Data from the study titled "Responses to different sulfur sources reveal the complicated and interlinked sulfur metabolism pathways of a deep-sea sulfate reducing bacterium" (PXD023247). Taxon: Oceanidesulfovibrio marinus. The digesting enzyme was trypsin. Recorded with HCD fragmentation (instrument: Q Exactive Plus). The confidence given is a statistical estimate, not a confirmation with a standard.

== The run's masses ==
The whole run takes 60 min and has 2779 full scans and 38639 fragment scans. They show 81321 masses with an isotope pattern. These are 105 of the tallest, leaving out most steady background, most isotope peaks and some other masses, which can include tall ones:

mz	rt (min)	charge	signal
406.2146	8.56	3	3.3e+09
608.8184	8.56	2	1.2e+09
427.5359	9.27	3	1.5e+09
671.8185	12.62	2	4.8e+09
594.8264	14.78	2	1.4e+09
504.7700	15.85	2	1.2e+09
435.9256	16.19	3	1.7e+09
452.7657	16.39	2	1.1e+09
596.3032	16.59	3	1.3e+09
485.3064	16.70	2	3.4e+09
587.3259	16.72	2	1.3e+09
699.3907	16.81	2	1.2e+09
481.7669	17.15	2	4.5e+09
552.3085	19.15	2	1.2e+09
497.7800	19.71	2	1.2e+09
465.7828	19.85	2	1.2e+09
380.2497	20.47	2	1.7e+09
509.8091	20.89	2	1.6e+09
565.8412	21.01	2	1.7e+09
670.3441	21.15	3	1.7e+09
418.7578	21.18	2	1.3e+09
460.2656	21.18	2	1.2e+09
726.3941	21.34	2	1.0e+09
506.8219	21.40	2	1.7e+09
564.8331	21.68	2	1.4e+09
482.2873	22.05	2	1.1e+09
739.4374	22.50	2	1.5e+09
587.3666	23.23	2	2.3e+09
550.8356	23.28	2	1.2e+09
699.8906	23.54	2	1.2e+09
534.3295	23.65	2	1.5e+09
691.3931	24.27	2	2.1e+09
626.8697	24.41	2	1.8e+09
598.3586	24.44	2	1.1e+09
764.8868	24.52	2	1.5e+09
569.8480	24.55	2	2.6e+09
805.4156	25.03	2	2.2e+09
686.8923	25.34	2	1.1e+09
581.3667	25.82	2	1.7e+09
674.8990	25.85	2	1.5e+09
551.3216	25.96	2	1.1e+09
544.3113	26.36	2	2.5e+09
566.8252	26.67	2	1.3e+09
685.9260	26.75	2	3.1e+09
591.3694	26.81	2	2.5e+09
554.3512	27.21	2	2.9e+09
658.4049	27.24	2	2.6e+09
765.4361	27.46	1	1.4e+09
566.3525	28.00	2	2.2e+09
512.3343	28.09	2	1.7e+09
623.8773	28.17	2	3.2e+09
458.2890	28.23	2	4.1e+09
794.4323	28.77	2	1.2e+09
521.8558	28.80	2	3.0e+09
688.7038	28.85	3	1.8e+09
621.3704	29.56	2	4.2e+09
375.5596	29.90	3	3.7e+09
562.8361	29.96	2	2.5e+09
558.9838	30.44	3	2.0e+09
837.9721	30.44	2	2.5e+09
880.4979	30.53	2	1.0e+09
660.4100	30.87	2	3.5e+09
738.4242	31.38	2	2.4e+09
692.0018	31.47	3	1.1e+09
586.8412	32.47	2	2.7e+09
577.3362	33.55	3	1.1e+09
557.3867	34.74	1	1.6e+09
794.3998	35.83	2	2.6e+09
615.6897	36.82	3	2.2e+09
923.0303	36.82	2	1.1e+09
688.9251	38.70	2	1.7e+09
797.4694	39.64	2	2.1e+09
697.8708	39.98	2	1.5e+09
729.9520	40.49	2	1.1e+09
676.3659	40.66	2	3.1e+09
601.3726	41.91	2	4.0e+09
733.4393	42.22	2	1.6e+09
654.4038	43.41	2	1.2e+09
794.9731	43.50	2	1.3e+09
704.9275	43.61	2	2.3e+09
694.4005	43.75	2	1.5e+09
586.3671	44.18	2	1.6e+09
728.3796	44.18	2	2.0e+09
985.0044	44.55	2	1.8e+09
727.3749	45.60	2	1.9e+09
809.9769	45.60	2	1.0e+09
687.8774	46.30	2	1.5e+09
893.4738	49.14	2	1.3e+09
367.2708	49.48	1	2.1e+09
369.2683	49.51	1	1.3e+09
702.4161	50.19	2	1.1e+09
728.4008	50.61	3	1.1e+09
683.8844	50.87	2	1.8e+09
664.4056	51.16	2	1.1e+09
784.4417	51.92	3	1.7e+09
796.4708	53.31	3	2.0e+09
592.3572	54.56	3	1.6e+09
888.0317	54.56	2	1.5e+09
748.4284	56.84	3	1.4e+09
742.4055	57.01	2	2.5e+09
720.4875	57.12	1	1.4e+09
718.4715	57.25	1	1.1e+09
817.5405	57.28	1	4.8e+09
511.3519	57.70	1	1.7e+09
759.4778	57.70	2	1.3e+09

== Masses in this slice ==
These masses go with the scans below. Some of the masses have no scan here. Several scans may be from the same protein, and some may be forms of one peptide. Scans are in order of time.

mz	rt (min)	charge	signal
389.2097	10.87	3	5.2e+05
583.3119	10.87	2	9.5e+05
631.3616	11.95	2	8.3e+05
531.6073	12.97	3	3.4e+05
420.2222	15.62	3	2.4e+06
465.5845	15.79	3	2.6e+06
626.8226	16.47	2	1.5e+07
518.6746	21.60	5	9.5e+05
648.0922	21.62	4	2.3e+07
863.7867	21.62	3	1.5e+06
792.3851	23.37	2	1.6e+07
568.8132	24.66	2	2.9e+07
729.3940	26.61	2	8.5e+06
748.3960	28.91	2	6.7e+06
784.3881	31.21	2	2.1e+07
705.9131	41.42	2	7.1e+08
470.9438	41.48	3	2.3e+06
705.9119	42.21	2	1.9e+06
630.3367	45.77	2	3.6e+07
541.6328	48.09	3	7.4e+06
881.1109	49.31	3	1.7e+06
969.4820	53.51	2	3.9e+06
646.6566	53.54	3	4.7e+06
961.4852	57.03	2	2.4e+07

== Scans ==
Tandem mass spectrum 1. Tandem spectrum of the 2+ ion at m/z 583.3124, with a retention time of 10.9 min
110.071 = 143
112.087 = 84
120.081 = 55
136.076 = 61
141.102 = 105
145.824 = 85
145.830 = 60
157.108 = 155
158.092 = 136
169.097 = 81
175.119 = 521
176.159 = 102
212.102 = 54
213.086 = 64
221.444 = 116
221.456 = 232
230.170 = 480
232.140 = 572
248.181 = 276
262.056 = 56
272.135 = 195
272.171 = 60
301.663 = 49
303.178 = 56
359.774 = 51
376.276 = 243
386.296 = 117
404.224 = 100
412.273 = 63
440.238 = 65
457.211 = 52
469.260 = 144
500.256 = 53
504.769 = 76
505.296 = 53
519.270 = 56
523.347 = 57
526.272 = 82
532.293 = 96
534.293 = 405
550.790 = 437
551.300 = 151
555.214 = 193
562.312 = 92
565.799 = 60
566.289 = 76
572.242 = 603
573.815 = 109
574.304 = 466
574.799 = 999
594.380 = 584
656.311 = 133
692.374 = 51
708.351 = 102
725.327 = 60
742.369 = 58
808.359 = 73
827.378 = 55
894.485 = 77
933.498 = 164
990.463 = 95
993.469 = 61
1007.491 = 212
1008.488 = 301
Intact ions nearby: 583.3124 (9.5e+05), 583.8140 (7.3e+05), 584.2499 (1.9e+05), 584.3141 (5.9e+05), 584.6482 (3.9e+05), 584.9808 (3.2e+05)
Plausible peptides: {"RDANDAFK[+229.1629]": "98%"}
Ion assignments: y1 = 376.276, y2 = 523.347, y3 = 594.380, y6 = 894.485, b2 = 272.135, b4 = 457.211, b5 = 572.242, b5-17 = 555.214, precursor-18(2+) = 574.304, precursor-17(2+) = 574.799, imm. R-17 = 112.087, imm. F = 120.081, whole tag = 230.170

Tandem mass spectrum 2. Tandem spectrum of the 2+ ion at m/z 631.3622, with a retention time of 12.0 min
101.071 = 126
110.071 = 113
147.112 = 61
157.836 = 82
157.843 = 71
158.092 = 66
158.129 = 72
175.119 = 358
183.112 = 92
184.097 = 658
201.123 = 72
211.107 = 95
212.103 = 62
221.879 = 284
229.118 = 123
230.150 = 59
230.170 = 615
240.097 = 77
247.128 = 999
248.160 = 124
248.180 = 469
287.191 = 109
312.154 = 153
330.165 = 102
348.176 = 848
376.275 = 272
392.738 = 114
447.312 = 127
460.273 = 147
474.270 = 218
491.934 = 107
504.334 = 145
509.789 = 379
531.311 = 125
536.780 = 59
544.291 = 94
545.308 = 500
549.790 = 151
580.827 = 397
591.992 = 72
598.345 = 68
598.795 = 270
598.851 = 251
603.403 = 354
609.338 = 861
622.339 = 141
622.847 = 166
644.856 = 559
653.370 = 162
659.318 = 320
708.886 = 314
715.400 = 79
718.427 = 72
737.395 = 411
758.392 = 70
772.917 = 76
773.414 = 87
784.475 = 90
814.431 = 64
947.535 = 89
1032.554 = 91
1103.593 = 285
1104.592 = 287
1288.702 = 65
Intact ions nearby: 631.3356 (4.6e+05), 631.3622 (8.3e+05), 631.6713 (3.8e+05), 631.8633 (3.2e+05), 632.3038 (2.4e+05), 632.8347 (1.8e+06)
Plausible peptides: {"[+229.1629]-GQEDVQK[+229.1629]": "90%"}
Ion assignments: y1 = 376.275, y2 = 504.334, y3 = 603.403, y4 = 718.427, b1 = 287.191, b3 = 544.291, b4 = 659.318, b5 = 758.392, precursor-17(2+) = 622.847, imm. Q = 101.071, whole tag = 230.170

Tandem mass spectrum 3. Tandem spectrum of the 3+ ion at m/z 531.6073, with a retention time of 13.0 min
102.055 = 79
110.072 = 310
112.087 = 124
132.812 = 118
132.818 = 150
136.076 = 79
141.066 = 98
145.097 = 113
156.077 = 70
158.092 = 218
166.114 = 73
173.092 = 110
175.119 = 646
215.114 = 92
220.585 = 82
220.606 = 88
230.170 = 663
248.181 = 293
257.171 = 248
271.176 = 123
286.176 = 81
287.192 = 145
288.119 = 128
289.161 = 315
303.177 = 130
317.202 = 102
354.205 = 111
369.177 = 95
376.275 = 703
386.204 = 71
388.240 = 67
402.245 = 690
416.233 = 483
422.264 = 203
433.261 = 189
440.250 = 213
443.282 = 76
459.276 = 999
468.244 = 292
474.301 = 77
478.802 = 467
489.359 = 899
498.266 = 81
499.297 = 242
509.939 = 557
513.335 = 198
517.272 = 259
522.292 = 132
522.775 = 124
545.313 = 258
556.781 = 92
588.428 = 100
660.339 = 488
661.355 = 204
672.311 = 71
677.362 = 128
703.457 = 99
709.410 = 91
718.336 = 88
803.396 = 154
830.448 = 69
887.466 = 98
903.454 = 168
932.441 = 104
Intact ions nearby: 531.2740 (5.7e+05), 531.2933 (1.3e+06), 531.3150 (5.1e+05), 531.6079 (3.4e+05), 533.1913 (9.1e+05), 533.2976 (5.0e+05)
Plausible peptides: {"[+229.1629]-EISEDEM[+15.9949]HK[+229.1629] selected as M+1": "35%"}
Ion assignments: y1 = 376.275, y2 = 513.335, y2(2+) = 257.171, b5 = 803.396, b6 = 932.441, y4-18(2+) = 386.204, precursor-64(3+) = 509.939, imm. E = 102.055, imm. H = 110.072, whole tag = 230.170

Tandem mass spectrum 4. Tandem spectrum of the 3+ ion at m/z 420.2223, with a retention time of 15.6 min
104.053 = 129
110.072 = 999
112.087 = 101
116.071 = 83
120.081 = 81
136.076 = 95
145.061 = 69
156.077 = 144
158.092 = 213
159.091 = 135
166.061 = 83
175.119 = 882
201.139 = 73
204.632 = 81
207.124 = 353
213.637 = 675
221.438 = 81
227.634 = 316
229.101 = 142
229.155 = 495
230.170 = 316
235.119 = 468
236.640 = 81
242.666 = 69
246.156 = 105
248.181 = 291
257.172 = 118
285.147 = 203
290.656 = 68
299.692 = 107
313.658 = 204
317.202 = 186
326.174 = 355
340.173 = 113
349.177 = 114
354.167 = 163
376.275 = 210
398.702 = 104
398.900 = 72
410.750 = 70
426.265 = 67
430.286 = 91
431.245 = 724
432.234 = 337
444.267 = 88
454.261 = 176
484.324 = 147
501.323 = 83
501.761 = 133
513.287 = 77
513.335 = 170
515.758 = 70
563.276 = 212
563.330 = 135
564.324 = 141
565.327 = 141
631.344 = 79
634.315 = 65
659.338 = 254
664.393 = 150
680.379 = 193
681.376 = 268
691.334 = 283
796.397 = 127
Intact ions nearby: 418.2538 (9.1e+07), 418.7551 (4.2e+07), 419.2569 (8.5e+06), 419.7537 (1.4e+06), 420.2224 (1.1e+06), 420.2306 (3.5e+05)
Plausible peptides: {"[+229.1629]-SNPMHPHPL": "90%"}
Ion assignments: y2 = 229.155, b1 = 317.202, b2 = 431.245, b4 = 659.338, b5 = 796.397, b5(2+) = 398.702, b7(2+) = 515.758, a4 = 631.344, imm. M = 104.053, imm. H = 110.072, whole tag = 230.170

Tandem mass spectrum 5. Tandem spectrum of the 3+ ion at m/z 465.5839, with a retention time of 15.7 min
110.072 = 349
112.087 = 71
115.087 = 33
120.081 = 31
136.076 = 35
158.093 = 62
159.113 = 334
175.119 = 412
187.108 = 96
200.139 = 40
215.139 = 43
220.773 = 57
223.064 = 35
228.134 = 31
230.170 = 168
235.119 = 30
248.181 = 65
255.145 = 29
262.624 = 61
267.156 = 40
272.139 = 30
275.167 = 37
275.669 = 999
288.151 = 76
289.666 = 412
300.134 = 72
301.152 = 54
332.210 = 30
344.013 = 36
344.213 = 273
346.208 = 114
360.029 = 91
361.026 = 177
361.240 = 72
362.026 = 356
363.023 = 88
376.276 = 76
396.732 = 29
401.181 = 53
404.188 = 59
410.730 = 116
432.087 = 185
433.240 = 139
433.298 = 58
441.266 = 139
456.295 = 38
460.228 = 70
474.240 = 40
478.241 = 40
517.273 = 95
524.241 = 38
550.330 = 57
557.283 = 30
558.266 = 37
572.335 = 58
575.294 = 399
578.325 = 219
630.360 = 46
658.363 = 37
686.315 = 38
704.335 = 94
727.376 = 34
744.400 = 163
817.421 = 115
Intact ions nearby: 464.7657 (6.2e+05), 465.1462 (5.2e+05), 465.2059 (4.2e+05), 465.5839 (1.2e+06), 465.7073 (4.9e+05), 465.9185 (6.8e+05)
Plausible peptides: {"[+229.1629]-NPHLEPW[+15.9949]TR": "75%"}
Ion assignments: y1 = 175.119, y3 = 478.241, y4 = 575.294, y4(2+) = 288.151, y5 = 704.335, y6 = 817.421, b1 = 344.213, b2 = 441.266, b3 = 578.325, b3(2+) = 289.666, b4(2+) = 346.208, b5(2+) = 410.730, y1-17 = 158.093, y3-18 = 460.228, y4-18 = 557.283, y4-17 = 558.266, a3 = 550.330, internal PH = 235.119, internal PW[+15.9949]-28 = 272.139, internal PW[+15.9949] = 300.134, internal PW[+15.9949]T = 401.181, imm. H = 110.072, imm. R-17 = 112.087, whole tag = 230.170

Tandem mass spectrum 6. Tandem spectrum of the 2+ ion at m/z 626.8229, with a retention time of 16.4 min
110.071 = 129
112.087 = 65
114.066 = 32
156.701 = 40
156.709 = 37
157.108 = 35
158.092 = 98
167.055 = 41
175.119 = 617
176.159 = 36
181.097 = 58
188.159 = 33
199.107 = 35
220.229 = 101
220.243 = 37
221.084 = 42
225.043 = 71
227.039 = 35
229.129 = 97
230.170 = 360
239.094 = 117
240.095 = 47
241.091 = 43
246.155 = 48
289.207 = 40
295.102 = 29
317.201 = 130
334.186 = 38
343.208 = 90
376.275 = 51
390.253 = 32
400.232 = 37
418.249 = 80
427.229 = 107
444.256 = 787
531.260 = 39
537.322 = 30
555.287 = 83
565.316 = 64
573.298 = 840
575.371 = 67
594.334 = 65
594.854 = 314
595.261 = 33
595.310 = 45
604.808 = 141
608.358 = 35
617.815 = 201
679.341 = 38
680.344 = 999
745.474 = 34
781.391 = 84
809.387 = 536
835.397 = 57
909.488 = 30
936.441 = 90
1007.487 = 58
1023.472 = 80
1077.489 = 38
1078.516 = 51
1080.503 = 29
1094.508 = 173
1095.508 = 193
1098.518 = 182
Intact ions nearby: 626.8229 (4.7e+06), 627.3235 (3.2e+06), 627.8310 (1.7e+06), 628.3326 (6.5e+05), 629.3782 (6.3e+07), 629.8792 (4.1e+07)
Plausible peptides: {"[+229.1629]-STFDEPTAR": "99%"}
Ion assignments: y1 = 175.119, y2 = 246.155, y4 = 444.256, y5 = 573.298, y7 = 835.397, y8 = 936.441, b1 = 317.201, b2 = 418.249, b3 = 565.316, b4 = 680.344, b5 = 809.387, b7 = 1007.487, b8 = 1078.516, y1-18 = 157.108, y1-17 = 158.092, y2-17 = 229.129, y4-17 = 427.229, y5-18 = 555.287, a1 = 289.207, a2 = 390.253, a3 = 537.322, a5 = 781.391, precursor-18(2+) = 617.815, internal PT-18 = 181.097, internal PT = 199.107, imm. R-17 = 112.087, whole tag = 230.170

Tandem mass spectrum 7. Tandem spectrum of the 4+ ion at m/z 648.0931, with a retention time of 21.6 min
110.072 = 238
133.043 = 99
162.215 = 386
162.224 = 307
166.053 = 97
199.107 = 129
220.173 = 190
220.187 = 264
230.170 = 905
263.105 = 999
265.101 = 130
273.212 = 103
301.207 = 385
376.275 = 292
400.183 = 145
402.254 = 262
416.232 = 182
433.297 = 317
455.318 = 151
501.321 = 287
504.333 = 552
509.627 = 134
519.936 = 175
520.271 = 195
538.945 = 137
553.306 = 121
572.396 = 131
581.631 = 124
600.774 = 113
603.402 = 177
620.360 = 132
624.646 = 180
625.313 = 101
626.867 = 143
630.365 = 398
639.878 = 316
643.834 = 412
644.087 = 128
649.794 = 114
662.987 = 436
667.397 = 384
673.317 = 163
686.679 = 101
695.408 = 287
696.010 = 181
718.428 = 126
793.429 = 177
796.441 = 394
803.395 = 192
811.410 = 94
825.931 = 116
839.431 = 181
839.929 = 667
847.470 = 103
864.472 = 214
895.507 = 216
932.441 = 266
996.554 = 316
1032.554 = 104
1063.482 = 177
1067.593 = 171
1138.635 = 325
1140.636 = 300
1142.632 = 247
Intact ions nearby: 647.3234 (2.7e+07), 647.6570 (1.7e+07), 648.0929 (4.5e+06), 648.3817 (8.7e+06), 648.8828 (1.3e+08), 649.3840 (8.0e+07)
Against scan 2, this peptide measures about 1327.63 Da heavier. Shared peaks include scan 2's y1, y2, y3 and y4.
Plausible peptides: {"[+229.1629]-EISEDEMHK[+229.1629]GQEDVQK[+229.1629]": "99%"}
Ion assignments: y1 = 376.275, y2 = 504.333, y3 = 603.402, y4 = 718.428, y5 = 847.470, y7 = 1032.554, y8(2+) = 695.408, y9(3+) = 509.627, y10(3+) = 553.306, b5 = 803.395, b6 = 932.441, b7 = 1063.482, b8(2+) = 600.774, b9(3+) = 519.936, b10(3+) = 538.945, b11(3+) = 581.631, b12(3+) = 624.646, b13(3+) = 662.987, b14(3+) = 696.010, precursor-17(4+) = 643.834, imm. H = 110.072, whole tag = 230.170, b9(3+) iso1 = 520.271, precursor-17(4+) iso1 = 644.087
Another precursor seems to contribute: [+229.1629]-ATVEYAGK[+229.1629] [z=2] - b2 = 402.254, y2 = 433.297, b3 = 501.321, b4 = 630.365, y4 = 667.397, b5 = 793.429, y5 = 796.441, b6 = 864.472, y6 = 895.507, y7 = 996.554

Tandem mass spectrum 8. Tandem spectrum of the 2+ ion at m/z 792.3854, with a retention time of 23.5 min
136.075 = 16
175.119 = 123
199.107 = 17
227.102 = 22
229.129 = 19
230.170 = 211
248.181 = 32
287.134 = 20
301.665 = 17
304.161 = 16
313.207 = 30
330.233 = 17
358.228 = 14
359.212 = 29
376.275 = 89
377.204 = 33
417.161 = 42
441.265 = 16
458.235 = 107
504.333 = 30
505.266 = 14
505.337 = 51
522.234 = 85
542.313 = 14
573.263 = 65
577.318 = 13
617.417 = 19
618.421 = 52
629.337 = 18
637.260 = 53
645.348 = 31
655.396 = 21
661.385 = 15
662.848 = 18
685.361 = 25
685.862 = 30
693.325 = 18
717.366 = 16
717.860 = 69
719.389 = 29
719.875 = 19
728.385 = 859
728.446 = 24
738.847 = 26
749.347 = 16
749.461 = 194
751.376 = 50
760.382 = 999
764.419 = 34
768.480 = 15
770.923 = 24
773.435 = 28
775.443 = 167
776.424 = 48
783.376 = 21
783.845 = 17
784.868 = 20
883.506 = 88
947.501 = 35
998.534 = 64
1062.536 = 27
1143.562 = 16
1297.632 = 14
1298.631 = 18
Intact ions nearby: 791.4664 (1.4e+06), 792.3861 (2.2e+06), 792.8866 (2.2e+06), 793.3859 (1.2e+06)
Plausible peptides: {"[+229.1629]-M[+15.9949]QTILDDAM[+15.9949]ER": "90%"}
Ion assignments: y1 = 175.119, y2 = 304.161, y4 = 522.234, y5 = 637.260, b1 = 377.204, b2 = 505.266, b4 = 719.389, b6 = 947.501, b7 = 1062.536, y2-17 = 287.134, y4-64 = 458.235, y5-64 = 573.263, y10-64 = 1143.562, b2-64 = 441.265, b3-64 = 542.313, b4-64 = 655.396, b5-64 = 768.480, b6-64 = 883.506, b7-64 = 998.534, precursor-64(2+) = 760.382, precursor-18(2+) = 783.376, whole tag = 230.170

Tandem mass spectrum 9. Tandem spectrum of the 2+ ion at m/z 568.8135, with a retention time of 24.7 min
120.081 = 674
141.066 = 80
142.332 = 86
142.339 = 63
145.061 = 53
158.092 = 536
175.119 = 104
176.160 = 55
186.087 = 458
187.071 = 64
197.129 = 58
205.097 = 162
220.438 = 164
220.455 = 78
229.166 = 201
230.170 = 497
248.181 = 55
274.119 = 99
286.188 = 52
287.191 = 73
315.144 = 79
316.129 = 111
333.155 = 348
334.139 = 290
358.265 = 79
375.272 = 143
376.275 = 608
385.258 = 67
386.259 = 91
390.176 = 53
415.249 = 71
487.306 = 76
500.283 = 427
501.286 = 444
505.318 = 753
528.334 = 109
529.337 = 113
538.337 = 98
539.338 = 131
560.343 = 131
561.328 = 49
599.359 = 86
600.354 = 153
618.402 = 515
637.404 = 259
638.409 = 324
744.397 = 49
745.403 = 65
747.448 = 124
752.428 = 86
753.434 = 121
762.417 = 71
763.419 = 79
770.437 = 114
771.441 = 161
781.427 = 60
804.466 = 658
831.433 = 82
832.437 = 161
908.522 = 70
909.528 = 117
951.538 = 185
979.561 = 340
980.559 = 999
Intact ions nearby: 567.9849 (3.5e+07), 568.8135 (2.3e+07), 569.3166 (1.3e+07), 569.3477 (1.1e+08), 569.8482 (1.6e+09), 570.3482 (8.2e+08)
Plausible peptides: {"NAFGEIEK[+229.1629]": "99%"}
Ion assignments: y1 = 376.275, y2 = 505.318, y3 = 618.402, y4 = 747.448, y5 = 804.466, y6 = 951.538, b2 = 186.087, b3 = 333.155, b4 = 390.176, y1-18 = 358.265, y2-18 = 487.306, b3-18 = 315.144, b3-17 = 316.129, a2 = 158.092, internal GE = 187.071, internal FG = 205.097, internal FGE = 334.139, imm. F = 120.081, whole tag = 230.170

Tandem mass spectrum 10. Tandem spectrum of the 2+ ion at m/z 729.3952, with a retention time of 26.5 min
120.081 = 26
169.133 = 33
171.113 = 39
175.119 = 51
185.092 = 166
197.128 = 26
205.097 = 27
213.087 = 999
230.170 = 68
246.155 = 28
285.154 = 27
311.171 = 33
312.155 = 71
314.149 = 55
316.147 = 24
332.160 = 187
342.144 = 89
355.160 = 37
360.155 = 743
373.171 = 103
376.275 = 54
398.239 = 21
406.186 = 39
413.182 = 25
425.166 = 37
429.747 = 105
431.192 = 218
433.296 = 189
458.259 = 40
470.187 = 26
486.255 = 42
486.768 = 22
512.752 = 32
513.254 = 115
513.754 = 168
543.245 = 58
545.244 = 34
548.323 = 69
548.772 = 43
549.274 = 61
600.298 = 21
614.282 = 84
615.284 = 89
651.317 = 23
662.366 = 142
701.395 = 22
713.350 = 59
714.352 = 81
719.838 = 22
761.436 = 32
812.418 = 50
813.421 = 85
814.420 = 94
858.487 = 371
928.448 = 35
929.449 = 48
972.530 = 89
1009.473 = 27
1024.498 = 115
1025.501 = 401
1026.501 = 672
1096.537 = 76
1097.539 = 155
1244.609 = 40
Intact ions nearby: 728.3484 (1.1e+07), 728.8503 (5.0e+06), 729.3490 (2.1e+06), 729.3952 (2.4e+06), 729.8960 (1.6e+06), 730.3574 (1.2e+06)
Plausible peptides: {"SDLGLNPVNDGK[+229.1629]": "99%"}
Ion assignments: y1 = 376.275, y2 = 433.296, y3 = 548.323, y4 = 662.366, y5 = 761.436, y6 = 858.487, y6(2+) = 429.747, y7 = 972.530, y7(2+) = 486.768, b3 = 316.147, b4 = 373.171, b5 = 486.255, b6 = 600.298, b4-18 = 355.160, a5 = 458.259, internal GLN = 285.154, internal NPV = 311.171, internal LGLN = 398.239, whole tag = 230.170

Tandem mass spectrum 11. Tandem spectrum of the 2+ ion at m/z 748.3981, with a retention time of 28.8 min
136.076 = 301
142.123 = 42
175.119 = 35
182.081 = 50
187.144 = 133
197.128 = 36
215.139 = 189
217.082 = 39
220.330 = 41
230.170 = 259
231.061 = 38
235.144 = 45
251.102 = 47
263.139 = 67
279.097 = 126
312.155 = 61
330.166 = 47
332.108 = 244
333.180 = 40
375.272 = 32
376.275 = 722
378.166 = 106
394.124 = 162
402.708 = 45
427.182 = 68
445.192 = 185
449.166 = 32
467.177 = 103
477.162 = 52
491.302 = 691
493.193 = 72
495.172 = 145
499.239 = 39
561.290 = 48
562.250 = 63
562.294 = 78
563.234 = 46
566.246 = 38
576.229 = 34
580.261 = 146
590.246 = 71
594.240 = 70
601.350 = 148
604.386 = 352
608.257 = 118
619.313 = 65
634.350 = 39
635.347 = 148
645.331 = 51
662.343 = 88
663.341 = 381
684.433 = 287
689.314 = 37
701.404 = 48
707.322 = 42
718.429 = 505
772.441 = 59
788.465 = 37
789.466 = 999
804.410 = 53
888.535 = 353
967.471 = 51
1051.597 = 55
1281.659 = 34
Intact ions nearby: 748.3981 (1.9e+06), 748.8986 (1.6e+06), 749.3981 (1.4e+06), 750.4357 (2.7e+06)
Plausible peptides: {"LTDDYVANIDK[+229.1629]": "99%"}
Ion assignments: y1 = 376.275, y2 = 491.302, y3 = 604.386, y4 = 718.429, y5 = 789.466, y6 = 888.535, y7 = 1051.597, y9 = 1281.659, b2 = 215.139, b3 = 330.166, b4 = 445.192, b5 = 608.257, b6 = 707.322, y4-17 = 701.404, y5-17 = 772.441, b2-18 = 197.128, b3-18 = 312.155, b4-18 = 427.182, b5-18 = 590.246, b6-18 = 689.314, a2 = 187.144, a5 = 580.261, internal TD = 217.082, internal DD = 231.061, internal YV-28 = 235.144, internal DY-28 = 251.102, internal YV = 263.139, internal DY = 279.097, internal TDD = 332.108, internal DYV = 378.166, internal DDY = 394.124, internal DDYV = 493.193, internal TDDY = 495.172, imm. Y = 136.076, whole tag = 230.170

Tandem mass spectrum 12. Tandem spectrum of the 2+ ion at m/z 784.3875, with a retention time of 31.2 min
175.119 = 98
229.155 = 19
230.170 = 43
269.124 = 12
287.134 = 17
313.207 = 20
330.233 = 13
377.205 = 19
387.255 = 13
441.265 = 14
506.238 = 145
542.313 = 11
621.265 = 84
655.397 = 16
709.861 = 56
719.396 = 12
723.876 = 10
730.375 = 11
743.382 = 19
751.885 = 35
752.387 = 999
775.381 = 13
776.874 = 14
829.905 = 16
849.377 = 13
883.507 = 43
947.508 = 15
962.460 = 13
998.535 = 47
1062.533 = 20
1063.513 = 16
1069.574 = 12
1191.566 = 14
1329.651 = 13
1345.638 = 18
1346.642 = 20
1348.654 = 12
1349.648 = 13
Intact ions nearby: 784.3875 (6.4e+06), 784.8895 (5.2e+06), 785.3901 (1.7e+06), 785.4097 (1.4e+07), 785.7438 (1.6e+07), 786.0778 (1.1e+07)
Relative to scan 8, this peptide measures about 16.00 Da lighter. Shared peaks include that scan's b1, b4, b6, b7 and y1. Shifted by that mass: scan 8's y4 to 506.238, y5 to 621.265.
Plausible peptides: {"[+229.1629]-M[+15.9949]QTILDDAMER": "99%"}
Ion assignments: y1 = 175.119, y4 = 506.238, y5 = 621.265, y7 = 849.377, y8 = 962.460, y9 = 1063.513, y10 = 1191.566, b1 = 377.205, b4 = 719.396, b6 = 947.508, b7 = 1062.533, y2-17 = 287.134, b2-64 = 441.265, b3-64 = 542.313, b4-64 = 655.397, b6-64 = 883.507, b7-64 = 998.535, b8-64 = 1069.574, b10-64 = 1329.651, precursor-64(2+) = 752.387, precursor-18(2+) = 775.381, whole tag = 230.170

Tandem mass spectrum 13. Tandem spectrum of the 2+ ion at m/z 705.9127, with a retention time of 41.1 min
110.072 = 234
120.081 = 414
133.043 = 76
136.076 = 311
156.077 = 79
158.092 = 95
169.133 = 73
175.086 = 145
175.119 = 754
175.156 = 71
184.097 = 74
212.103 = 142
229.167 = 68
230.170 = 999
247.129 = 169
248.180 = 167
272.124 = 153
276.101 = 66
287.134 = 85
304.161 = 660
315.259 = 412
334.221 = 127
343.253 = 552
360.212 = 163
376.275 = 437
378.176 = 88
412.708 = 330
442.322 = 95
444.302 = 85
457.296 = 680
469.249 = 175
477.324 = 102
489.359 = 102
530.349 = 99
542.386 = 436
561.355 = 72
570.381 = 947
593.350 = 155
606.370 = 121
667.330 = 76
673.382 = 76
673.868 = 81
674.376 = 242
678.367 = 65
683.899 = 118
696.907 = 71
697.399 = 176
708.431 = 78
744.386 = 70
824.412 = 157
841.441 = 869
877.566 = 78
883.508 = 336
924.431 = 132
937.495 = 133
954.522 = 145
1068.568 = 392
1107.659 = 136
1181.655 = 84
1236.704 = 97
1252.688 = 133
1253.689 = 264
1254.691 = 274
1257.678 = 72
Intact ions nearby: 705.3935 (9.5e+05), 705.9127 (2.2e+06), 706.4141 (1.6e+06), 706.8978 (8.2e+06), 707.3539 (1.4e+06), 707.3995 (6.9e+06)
Plausible peptides: {"[+229.1629]-INIPPLTEER": "99%"}
Ion assignments: y1 = 175.119, y2 = 304.161, y6 = 744.386, y7 = 841.441, y8 = 954.522, y9 = 1068.568, b1 = 343.253, b2 = 457.296, b3 = 570.381, b6 = 877.566, b8 = 1107.659, b9 = 1236.704, y1-17 = 158.092, y2-17 = 287.134, y7-17 = 824.412, y7-17(2+) = 412.708, y8-17 = 937.495, y8-17(2+) = 469.249, a1 = 315.259, a3 = 542.386, precursor-18(2+) = 696.907, precursor-17(2+) = 697.399, internal PPLTEE = 667.330, whole tag = 230.170

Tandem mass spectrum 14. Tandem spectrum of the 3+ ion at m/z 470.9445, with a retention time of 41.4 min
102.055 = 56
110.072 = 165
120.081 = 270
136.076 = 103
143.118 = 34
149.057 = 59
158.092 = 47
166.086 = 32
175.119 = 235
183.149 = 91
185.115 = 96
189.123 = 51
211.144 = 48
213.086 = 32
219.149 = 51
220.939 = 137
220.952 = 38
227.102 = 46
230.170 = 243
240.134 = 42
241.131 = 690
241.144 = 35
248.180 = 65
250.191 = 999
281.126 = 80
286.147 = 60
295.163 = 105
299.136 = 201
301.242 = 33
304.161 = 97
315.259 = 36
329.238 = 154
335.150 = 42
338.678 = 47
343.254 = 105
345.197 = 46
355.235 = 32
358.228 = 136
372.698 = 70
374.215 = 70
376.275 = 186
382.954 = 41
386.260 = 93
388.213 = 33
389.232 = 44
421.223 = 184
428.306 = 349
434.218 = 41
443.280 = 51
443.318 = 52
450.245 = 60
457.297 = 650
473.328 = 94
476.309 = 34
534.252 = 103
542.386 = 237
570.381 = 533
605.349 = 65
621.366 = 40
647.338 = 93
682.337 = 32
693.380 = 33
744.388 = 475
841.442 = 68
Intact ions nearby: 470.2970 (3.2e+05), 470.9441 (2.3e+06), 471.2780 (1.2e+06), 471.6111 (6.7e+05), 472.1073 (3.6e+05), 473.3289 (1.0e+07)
The same neutral mass as scan 13, in a different charge state and at about the same time. The peaks in common include scan 13's b1, b2, b3, y1, y2, y6 and y7.
Plausible peptides: {"[+229.1629]-INIPPLTEER": "99%"}
Ion assignments: y1 = 175.119, y2 = 304.161, y4 = 534.252, y5 = 647.338, y6 = 744.388, y6(2+) = 372.698, y7 = 841.442, y7(2+) = 421.223, b1 = 343.254, b2 = 457.297, b3 = 570.381, y1-17 = 158.092, y2-18 = 286.147, a1 = 315.259, a3 = 542.386, imm. E = 102.055, whole tag = 230.170

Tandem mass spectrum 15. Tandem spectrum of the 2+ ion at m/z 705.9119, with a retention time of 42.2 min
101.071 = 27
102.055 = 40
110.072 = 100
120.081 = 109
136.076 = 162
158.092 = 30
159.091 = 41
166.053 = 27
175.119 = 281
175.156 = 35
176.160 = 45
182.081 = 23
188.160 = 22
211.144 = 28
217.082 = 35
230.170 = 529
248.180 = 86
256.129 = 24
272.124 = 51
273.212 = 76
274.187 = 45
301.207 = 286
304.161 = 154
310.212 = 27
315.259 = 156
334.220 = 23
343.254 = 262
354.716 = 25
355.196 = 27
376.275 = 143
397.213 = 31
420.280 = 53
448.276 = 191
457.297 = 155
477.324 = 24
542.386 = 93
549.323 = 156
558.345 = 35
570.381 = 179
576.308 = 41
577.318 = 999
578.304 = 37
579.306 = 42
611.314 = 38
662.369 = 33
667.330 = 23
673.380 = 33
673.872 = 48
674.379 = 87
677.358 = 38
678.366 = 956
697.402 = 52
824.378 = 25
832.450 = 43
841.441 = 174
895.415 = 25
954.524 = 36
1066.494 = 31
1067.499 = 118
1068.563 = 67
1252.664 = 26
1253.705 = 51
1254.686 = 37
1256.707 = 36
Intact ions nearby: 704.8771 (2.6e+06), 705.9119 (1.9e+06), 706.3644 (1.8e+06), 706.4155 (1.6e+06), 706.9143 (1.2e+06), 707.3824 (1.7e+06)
Same precursor as scan 13. The peaks in common include scan 13's b1, b2, b3, y1, y2, y7, y8 and y9.
Plausible peptides: {"[+229.1629]-INIPPLTEER": "99%"}
Ion assignments: y1 = 175.119, y2 = 304.161, y7 = 841.441, y8 = 954.524, y9 = 1068.563, b1 = 343.254, b2 = 457.297, b3 = 570.381, y1-17 = 158.092, a1 = 315.259, a3 = 542.386, precursor-17(2+) = 697.402, internal PPLTEE = 667.330, imm. E = 102.055, whole tag = 230.170
Another precursor seems to contribute: [+229.1629]-AYMNDALEM[+15.9949]TGLGDTIR [z=3] - y6 = 674.379, b5 = 824.378, y8 = 832.450, b6 = 895.415

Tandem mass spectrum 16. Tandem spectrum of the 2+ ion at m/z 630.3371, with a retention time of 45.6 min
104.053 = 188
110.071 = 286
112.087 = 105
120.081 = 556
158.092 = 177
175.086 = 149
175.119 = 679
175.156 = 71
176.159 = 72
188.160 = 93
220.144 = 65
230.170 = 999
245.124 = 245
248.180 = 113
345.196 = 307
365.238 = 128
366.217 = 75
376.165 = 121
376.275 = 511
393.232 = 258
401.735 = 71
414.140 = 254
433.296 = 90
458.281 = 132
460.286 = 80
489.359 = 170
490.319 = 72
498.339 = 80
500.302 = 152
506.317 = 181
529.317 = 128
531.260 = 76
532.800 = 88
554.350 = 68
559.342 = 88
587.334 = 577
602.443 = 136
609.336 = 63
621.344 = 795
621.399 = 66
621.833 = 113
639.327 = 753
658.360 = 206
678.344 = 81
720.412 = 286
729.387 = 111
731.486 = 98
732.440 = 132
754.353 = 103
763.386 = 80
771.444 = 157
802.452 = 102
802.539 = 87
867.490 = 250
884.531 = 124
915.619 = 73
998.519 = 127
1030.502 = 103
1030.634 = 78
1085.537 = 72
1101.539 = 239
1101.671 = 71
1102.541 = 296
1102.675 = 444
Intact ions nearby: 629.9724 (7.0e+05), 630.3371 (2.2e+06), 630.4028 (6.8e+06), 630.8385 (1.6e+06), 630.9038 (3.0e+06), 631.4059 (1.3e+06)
Plausible peptides: {"[+229.1629]-YLDVFMSR": "99%"}
Ion assignments: y1 = 175.119, y5 = 639.327, y6 = 754.353, b1 = 393.232, b2 = 506.317, b3 = 621.344, b4 = 720.412, b6 = 998.519, y1-17 = 158.092, y2-17 = 245.124, y3-17 = 376.165, a1 = 365.238, imm. M = 104.053, imm. R-17 = 112.087, imm. F = 120.081, whole tag = 230.170

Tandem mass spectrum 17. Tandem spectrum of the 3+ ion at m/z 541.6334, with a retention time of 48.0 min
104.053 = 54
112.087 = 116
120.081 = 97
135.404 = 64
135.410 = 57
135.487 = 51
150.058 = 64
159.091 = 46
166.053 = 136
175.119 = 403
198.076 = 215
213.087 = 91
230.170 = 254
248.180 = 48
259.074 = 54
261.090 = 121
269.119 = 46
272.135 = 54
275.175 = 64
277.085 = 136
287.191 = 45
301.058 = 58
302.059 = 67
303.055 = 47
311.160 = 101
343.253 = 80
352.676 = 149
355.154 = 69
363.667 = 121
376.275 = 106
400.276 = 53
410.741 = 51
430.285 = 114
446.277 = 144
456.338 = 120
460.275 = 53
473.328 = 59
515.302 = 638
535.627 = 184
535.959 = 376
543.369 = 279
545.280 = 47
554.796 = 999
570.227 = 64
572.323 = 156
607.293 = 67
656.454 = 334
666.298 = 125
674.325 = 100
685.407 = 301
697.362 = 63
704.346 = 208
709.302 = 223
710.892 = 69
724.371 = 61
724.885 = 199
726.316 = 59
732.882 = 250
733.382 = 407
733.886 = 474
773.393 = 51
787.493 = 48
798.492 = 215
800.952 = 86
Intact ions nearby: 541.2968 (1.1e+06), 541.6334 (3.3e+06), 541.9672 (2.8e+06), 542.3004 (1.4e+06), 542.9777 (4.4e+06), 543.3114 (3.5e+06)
Plausible peptides: no peptide assigned

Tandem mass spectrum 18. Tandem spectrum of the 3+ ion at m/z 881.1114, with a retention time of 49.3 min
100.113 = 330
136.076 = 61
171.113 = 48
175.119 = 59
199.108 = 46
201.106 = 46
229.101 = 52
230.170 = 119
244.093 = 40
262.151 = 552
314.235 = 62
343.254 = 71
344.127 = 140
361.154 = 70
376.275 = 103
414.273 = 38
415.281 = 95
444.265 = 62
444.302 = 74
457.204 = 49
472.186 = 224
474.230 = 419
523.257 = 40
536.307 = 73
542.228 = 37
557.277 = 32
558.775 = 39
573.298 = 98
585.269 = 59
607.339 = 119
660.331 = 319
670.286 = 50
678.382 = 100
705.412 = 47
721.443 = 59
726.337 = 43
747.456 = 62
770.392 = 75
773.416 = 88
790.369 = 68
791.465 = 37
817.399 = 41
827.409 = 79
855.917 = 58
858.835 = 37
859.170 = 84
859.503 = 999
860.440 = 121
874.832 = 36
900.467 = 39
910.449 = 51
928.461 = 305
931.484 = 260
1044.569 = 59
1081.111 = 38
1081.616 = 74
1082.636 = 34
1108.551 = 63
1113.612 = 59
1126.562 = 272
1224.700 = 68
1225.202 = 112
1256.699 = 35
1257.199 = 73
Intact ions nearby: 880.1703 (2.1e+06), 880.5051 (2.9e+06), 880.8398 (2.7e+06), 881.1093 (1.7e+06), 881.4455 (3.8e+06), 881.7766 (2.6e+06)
Plausible peptides: {"[+229.1629]-VDYYGTPTPMNQLASISVPDSR selected as M+1": "80%", "[+229.1629]-VDYYGTPTPMN[+0.9840]QLASISVPDSR": "5%"}
The extra dalton could be deamidation or an isotope peak.
Ion assignments, taking the likeliest candidate: y1 = 175.119, y2 = 262.151, y4 = 474.230, y5 = 573.298, y6 = 660.331, y7 = 773.416, y8 = 860.440, y9 = 931.484, y10 = 1044.569, b2 = 444.265, b4 = 770.392, b5 = 827.409, b6 = 928.461, b8 = 1126.562, y4-17 = 457.204, b6-18 = 910.449, b8-18 = 1108.551, a6 = 900.467, internal TP-28 = 171.113, internal TP = 199.108, internal PM-28 = 201.106, internal PM = 229.101, imm. Y = 136.076, whole tag = 230.170

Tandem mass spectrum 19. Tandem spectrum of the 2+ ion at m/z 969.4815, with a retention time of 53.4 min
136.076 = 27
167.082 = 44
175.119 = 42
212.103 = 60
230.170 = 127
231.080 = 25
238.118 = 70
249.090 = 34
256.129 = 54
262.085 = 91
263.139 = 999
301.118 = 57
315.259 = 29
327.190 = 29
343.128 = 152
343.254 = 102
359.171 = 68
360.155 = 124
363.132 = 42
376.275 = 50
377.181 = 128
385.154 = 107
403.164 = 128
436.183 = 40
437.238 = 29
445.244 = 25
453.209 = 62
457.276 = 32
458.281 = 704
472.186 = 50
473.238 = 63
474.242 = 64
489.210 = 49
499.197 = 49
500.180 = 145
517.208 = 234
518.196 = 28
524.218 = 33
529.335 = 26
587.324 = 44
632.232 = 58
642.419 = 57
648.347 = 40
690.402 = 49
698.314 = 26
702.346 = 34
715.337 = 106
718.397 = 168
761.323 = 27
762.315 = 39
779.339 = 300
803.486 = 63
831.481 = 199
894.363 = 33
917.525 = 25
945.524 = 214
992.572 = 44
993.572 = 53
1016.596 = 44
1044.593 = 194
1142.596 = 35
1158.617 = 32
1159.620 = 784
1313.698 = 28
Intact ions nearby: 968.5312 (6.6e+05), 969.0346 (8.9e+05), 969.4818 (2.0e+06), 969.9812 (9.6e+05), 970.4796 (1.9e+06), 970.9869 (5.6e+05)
Plausible peptides: {"[+229.1629]-LDPYINVDPGTM[+15.9949]NPF": "99%"}
Ion assignments: y2 = 263.139, y3 = 377.181, y4 = 524.218, y7 = 779.339, y8 = 894.363, b1 = 343.254, b2 = 458.281, b4 = 718.397, b5 = 831.481, b6 = 945.524, b7 = 1044.593, b8 = 1159.620, b10 = 1313.698, y3-18 = 359.171, y3-17 = 360.155, y7-64 = 715.337, y7-18 = 761.323, y7-17 = 762.315, b8-17 = 1142.596, a1 = 315.259, a4 = 690.402, a5 = 803.486, a6 = 917.525, a7 = 1016.596, internal NP = 212.103, internal TM[+15.9949]-18 = 231.080, internal PGT-18 = 238.118, internal TM[+15.9949] = 249.090, internal PGT = 256.129, internal M[+15.9949]N = 262.085, internal TM[+15.9949]N = 363.132, internal PGTM[+15.9949] = 403.164, internal PGTM[+15.9949]N = 517.208, internal PYINVD = 702.346, imm. Y = 136.076, whole tag = 230.170

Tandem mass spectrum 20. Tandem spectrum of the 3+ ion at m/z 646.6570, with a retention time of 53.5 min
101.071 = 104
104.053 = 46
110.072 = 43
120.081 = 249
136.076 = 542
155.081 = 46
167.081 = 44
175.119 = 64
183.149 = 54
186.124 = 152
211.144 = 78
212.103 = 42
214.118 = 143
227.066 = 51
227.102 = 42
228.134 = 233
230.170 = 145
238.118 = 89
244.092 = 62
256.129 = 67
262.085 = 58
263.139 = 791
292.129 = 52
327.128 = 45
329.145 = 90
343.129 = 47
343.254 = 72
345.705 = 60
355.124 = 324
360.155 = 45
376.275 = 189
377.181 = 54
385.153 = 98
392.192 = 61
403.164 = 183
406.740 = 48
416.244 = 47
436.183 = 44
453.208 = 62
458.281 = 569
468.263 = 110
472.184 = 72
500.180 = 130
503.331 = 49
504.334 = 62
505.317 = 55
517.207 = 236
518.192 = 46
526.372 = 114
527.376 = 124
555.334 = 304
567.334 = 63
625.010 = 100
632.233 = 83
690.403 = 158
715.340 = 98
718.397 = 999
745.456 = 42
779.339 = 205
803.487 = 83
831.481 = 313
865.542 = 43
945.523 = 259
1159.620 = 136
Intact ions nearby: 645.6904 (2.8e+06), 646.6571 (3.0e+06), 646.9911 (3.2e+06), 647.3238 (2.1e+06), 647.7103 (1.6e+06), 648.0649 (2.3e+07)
Same neutral mass as scan 19, in a different charge state and at about the same time. Recurring here: that scan's b2, b4, b5, b6, b8, y2, y3 and y7.
Plausible peptides: {"[+229.1629]-LDPYINVDPGTM[+15.9949]NPF": "80%", "[+229.1629]-LDPYINVDP[+15.9949]GTMNPF": "15%"}
Same sequence; the site is what is uncertain.
Ion assignments, taking the likeliest candidate: y2 = 263.139, y3 = 377.181, y7 = 779.339, b1 = 343.254, b2 = 458.281, b3 = 555.334, b4 = 718.397, b5 = 831.481, b6 = 945.523, b8 = 1159.620, y3-17 = 360.155, y7-64 = 715.340, a4 = 690.403, a5 = 803.487, internal PG = 155.081, internal NV-28 = 186.124, internal NP = 212.103, internal NV = 214.118, internal IN = 228.134, internal PGT-18 = 238.118, internal PGT = 256.129, internal M[+15.9949]N = 262.085, internal NVD = 329.145, internal PGTM[+15.9949] = 403.164, internal PGTM[+15.9949]N = 517.207, imm. M = 104.053, imm. F = 120.081, imm. Y = 136.076, whole tag = 230.170

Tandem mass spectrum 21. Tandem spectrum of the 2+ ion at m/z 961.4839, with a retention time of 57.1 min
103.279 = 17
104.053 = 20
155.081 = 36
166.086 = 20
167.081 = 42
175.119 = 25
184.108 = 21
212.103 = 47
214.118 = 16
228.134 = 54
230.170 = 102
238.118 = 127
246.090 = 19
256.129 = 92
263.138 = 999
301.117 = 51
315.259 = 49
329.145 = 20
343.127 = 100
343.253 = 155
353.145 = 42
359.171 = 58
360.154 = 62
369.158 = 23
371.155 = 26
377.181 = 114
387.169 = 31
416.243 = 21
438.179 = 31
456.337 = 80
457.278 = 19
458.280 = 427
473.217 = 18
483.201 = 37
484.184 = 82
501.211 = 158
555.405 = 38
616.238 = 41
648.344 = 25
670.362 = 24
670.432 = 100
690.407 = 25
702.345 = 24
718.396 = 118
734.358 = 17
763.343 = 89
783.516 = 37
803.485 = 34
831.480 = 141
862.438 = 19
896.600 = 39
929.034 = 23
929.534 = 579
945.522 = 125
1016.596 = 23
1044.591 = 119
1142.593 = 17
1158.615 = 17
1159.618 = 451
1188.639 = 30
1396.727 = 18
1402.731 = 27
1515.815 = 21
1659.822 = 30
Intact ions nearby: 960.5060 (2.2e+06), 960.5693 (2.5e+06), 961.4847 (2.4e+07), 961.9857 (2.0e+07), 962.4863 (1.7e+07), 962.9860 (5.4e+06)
Relative to scan 19, the neutral mass is about 16.00 Da lighter. The peaks in common include that scan's b2, b4, b5, b6, b7, b8, y2 and y3. Moved by the same mass: that scan's y7 to 763.343.
Plausible peptides: {"[+229.1629]-LDPYINVDPGTMNPF": "99%"}
Ion assignments: y1 = 166.086, y2 = 263.138, y3 = 377.181, y7 = 763.343, b1 = 343.253, b2 = 458.280, b4 = 718.396, b5 = 831.480, b6 = 945.522, b7 = 1044.591, b8 = 1159.618, b13 = 1659.822, y3-18 = 359.171, y3-17 = 360.154, b8-17 = 1142.593, b11-18 = 1396.727, a1 = 315.259, a5 = 803.485, a7 = 1016.596, internal PG = 155.081, internal NP-28 = 184.108, internal NP = 212.103, internal NV = 214.118, internal IN = 228.134, internal PGT-18 = 238.118, internal MN = 246.090, internal PGT = 256.129, internal NVD = 329.145, internal DPGT = 371.155, internal PGTM = 387.169, internal PGTMN = 501.211, internal PYINVD = 702.345, imm. M = 104.053, whole tag = 230.170

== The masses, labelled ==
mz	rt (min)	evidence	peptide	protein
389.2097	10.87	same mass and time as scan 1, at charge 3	RDANDAFK[+229.1629]	frr
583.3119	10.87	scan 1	RDANDAFK[+229.1629]	frr
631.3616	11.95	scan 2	[+229.1629]-GQEDVQK[+229.1629]	frr
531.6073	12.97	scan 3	[+229.1629]-EISEDEM[+15.9949]HK[+229.1629] selected as M+1 (only a guess)	frr, if the peptide is right
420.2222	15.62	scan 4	[+229.1629]-SNPMHPHPL	pyrG
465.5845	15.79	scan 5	[+229.1629]-NPHLEPW[+15.9949]TR (uncertain)	pyrG, if the peptide is right
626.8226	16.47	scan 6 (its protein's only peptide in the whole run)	[+229.1629]-STFDEPTAR	hrcA (rests on one peptide)
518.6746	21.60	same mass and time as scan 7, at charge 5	[+229.1629]-EISEDEMHK[+229.1629]GQEDVQK[+229.1629]	frr
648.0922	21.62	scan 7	[+229.1629]-EISEDEMHK[+229.1629]GQEDVQK[+229.1629]	frr
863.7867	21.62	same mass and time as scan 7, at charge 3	[+229.1629]-EISEDEMHK[+229.1629]GQEDVQK[+229.1629]	frr
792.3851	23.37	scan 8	[+229.1629]-M[+15.9949]QTILDDAM[+15.9949]ER	frr
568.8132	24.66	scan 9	NAFGEIEK[+229.1629]	frr
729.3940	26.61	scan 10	SDLGLNPVNDGK[+229.1629]	frr
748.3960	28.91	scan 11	LTDDYVANIDK[+229.1629]	frr
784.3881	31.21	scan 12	[+229.1629]-M[+15.9949]QTILDDAMER	frr
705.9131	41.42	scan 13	[+229.1629]-INIPPLTEER	frr
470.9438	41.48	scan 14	[+229.1629]-INIPPLTEER	frr
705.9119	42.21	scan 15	[+229.1629]-INIPPLTEER	frr
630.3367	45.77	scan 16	[+229.1629]-YLDVFMSR	pyrG
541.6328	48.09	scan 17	unknown	-
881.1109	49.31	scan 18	[+229.1629]-VDYYGTPTPMNQLASISVPDSR selected as M+1 (uncertain)	frr
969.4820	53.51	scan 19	[+229.1629]-LDPYINVDPGTM[+15.9949]NPF	pyrG
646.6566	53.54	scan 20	[+229.1629]-LDPYINVDPGTM[+15.9949]NPF (site uncertain)	pyrG
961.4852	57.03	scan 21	[+229.1629]-LDPYINVDPGTMNPF	pyrG

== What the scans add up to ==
- Scans 1, 2, 7, 8, 9, 10, 11, 12, 13, 14, 15 and 18: 9 peptides of Ribosome-recycling factor (frr, A0A6P1ZM55). These scans cover residues 1-11, 41-62, 72-79, 84-95, 99-108, 132-139 and 146-172 of its 184 residues. Scan 3 may belong here too.
- Scans 4, 16, 19, 20 and 21: 3 peptides of CTP synthase (pyrG, A0A6P1ZC07). These scans cover residues 41-55, 79-86 and 522-530 of its 543 residues. Scan 5 may belong here too.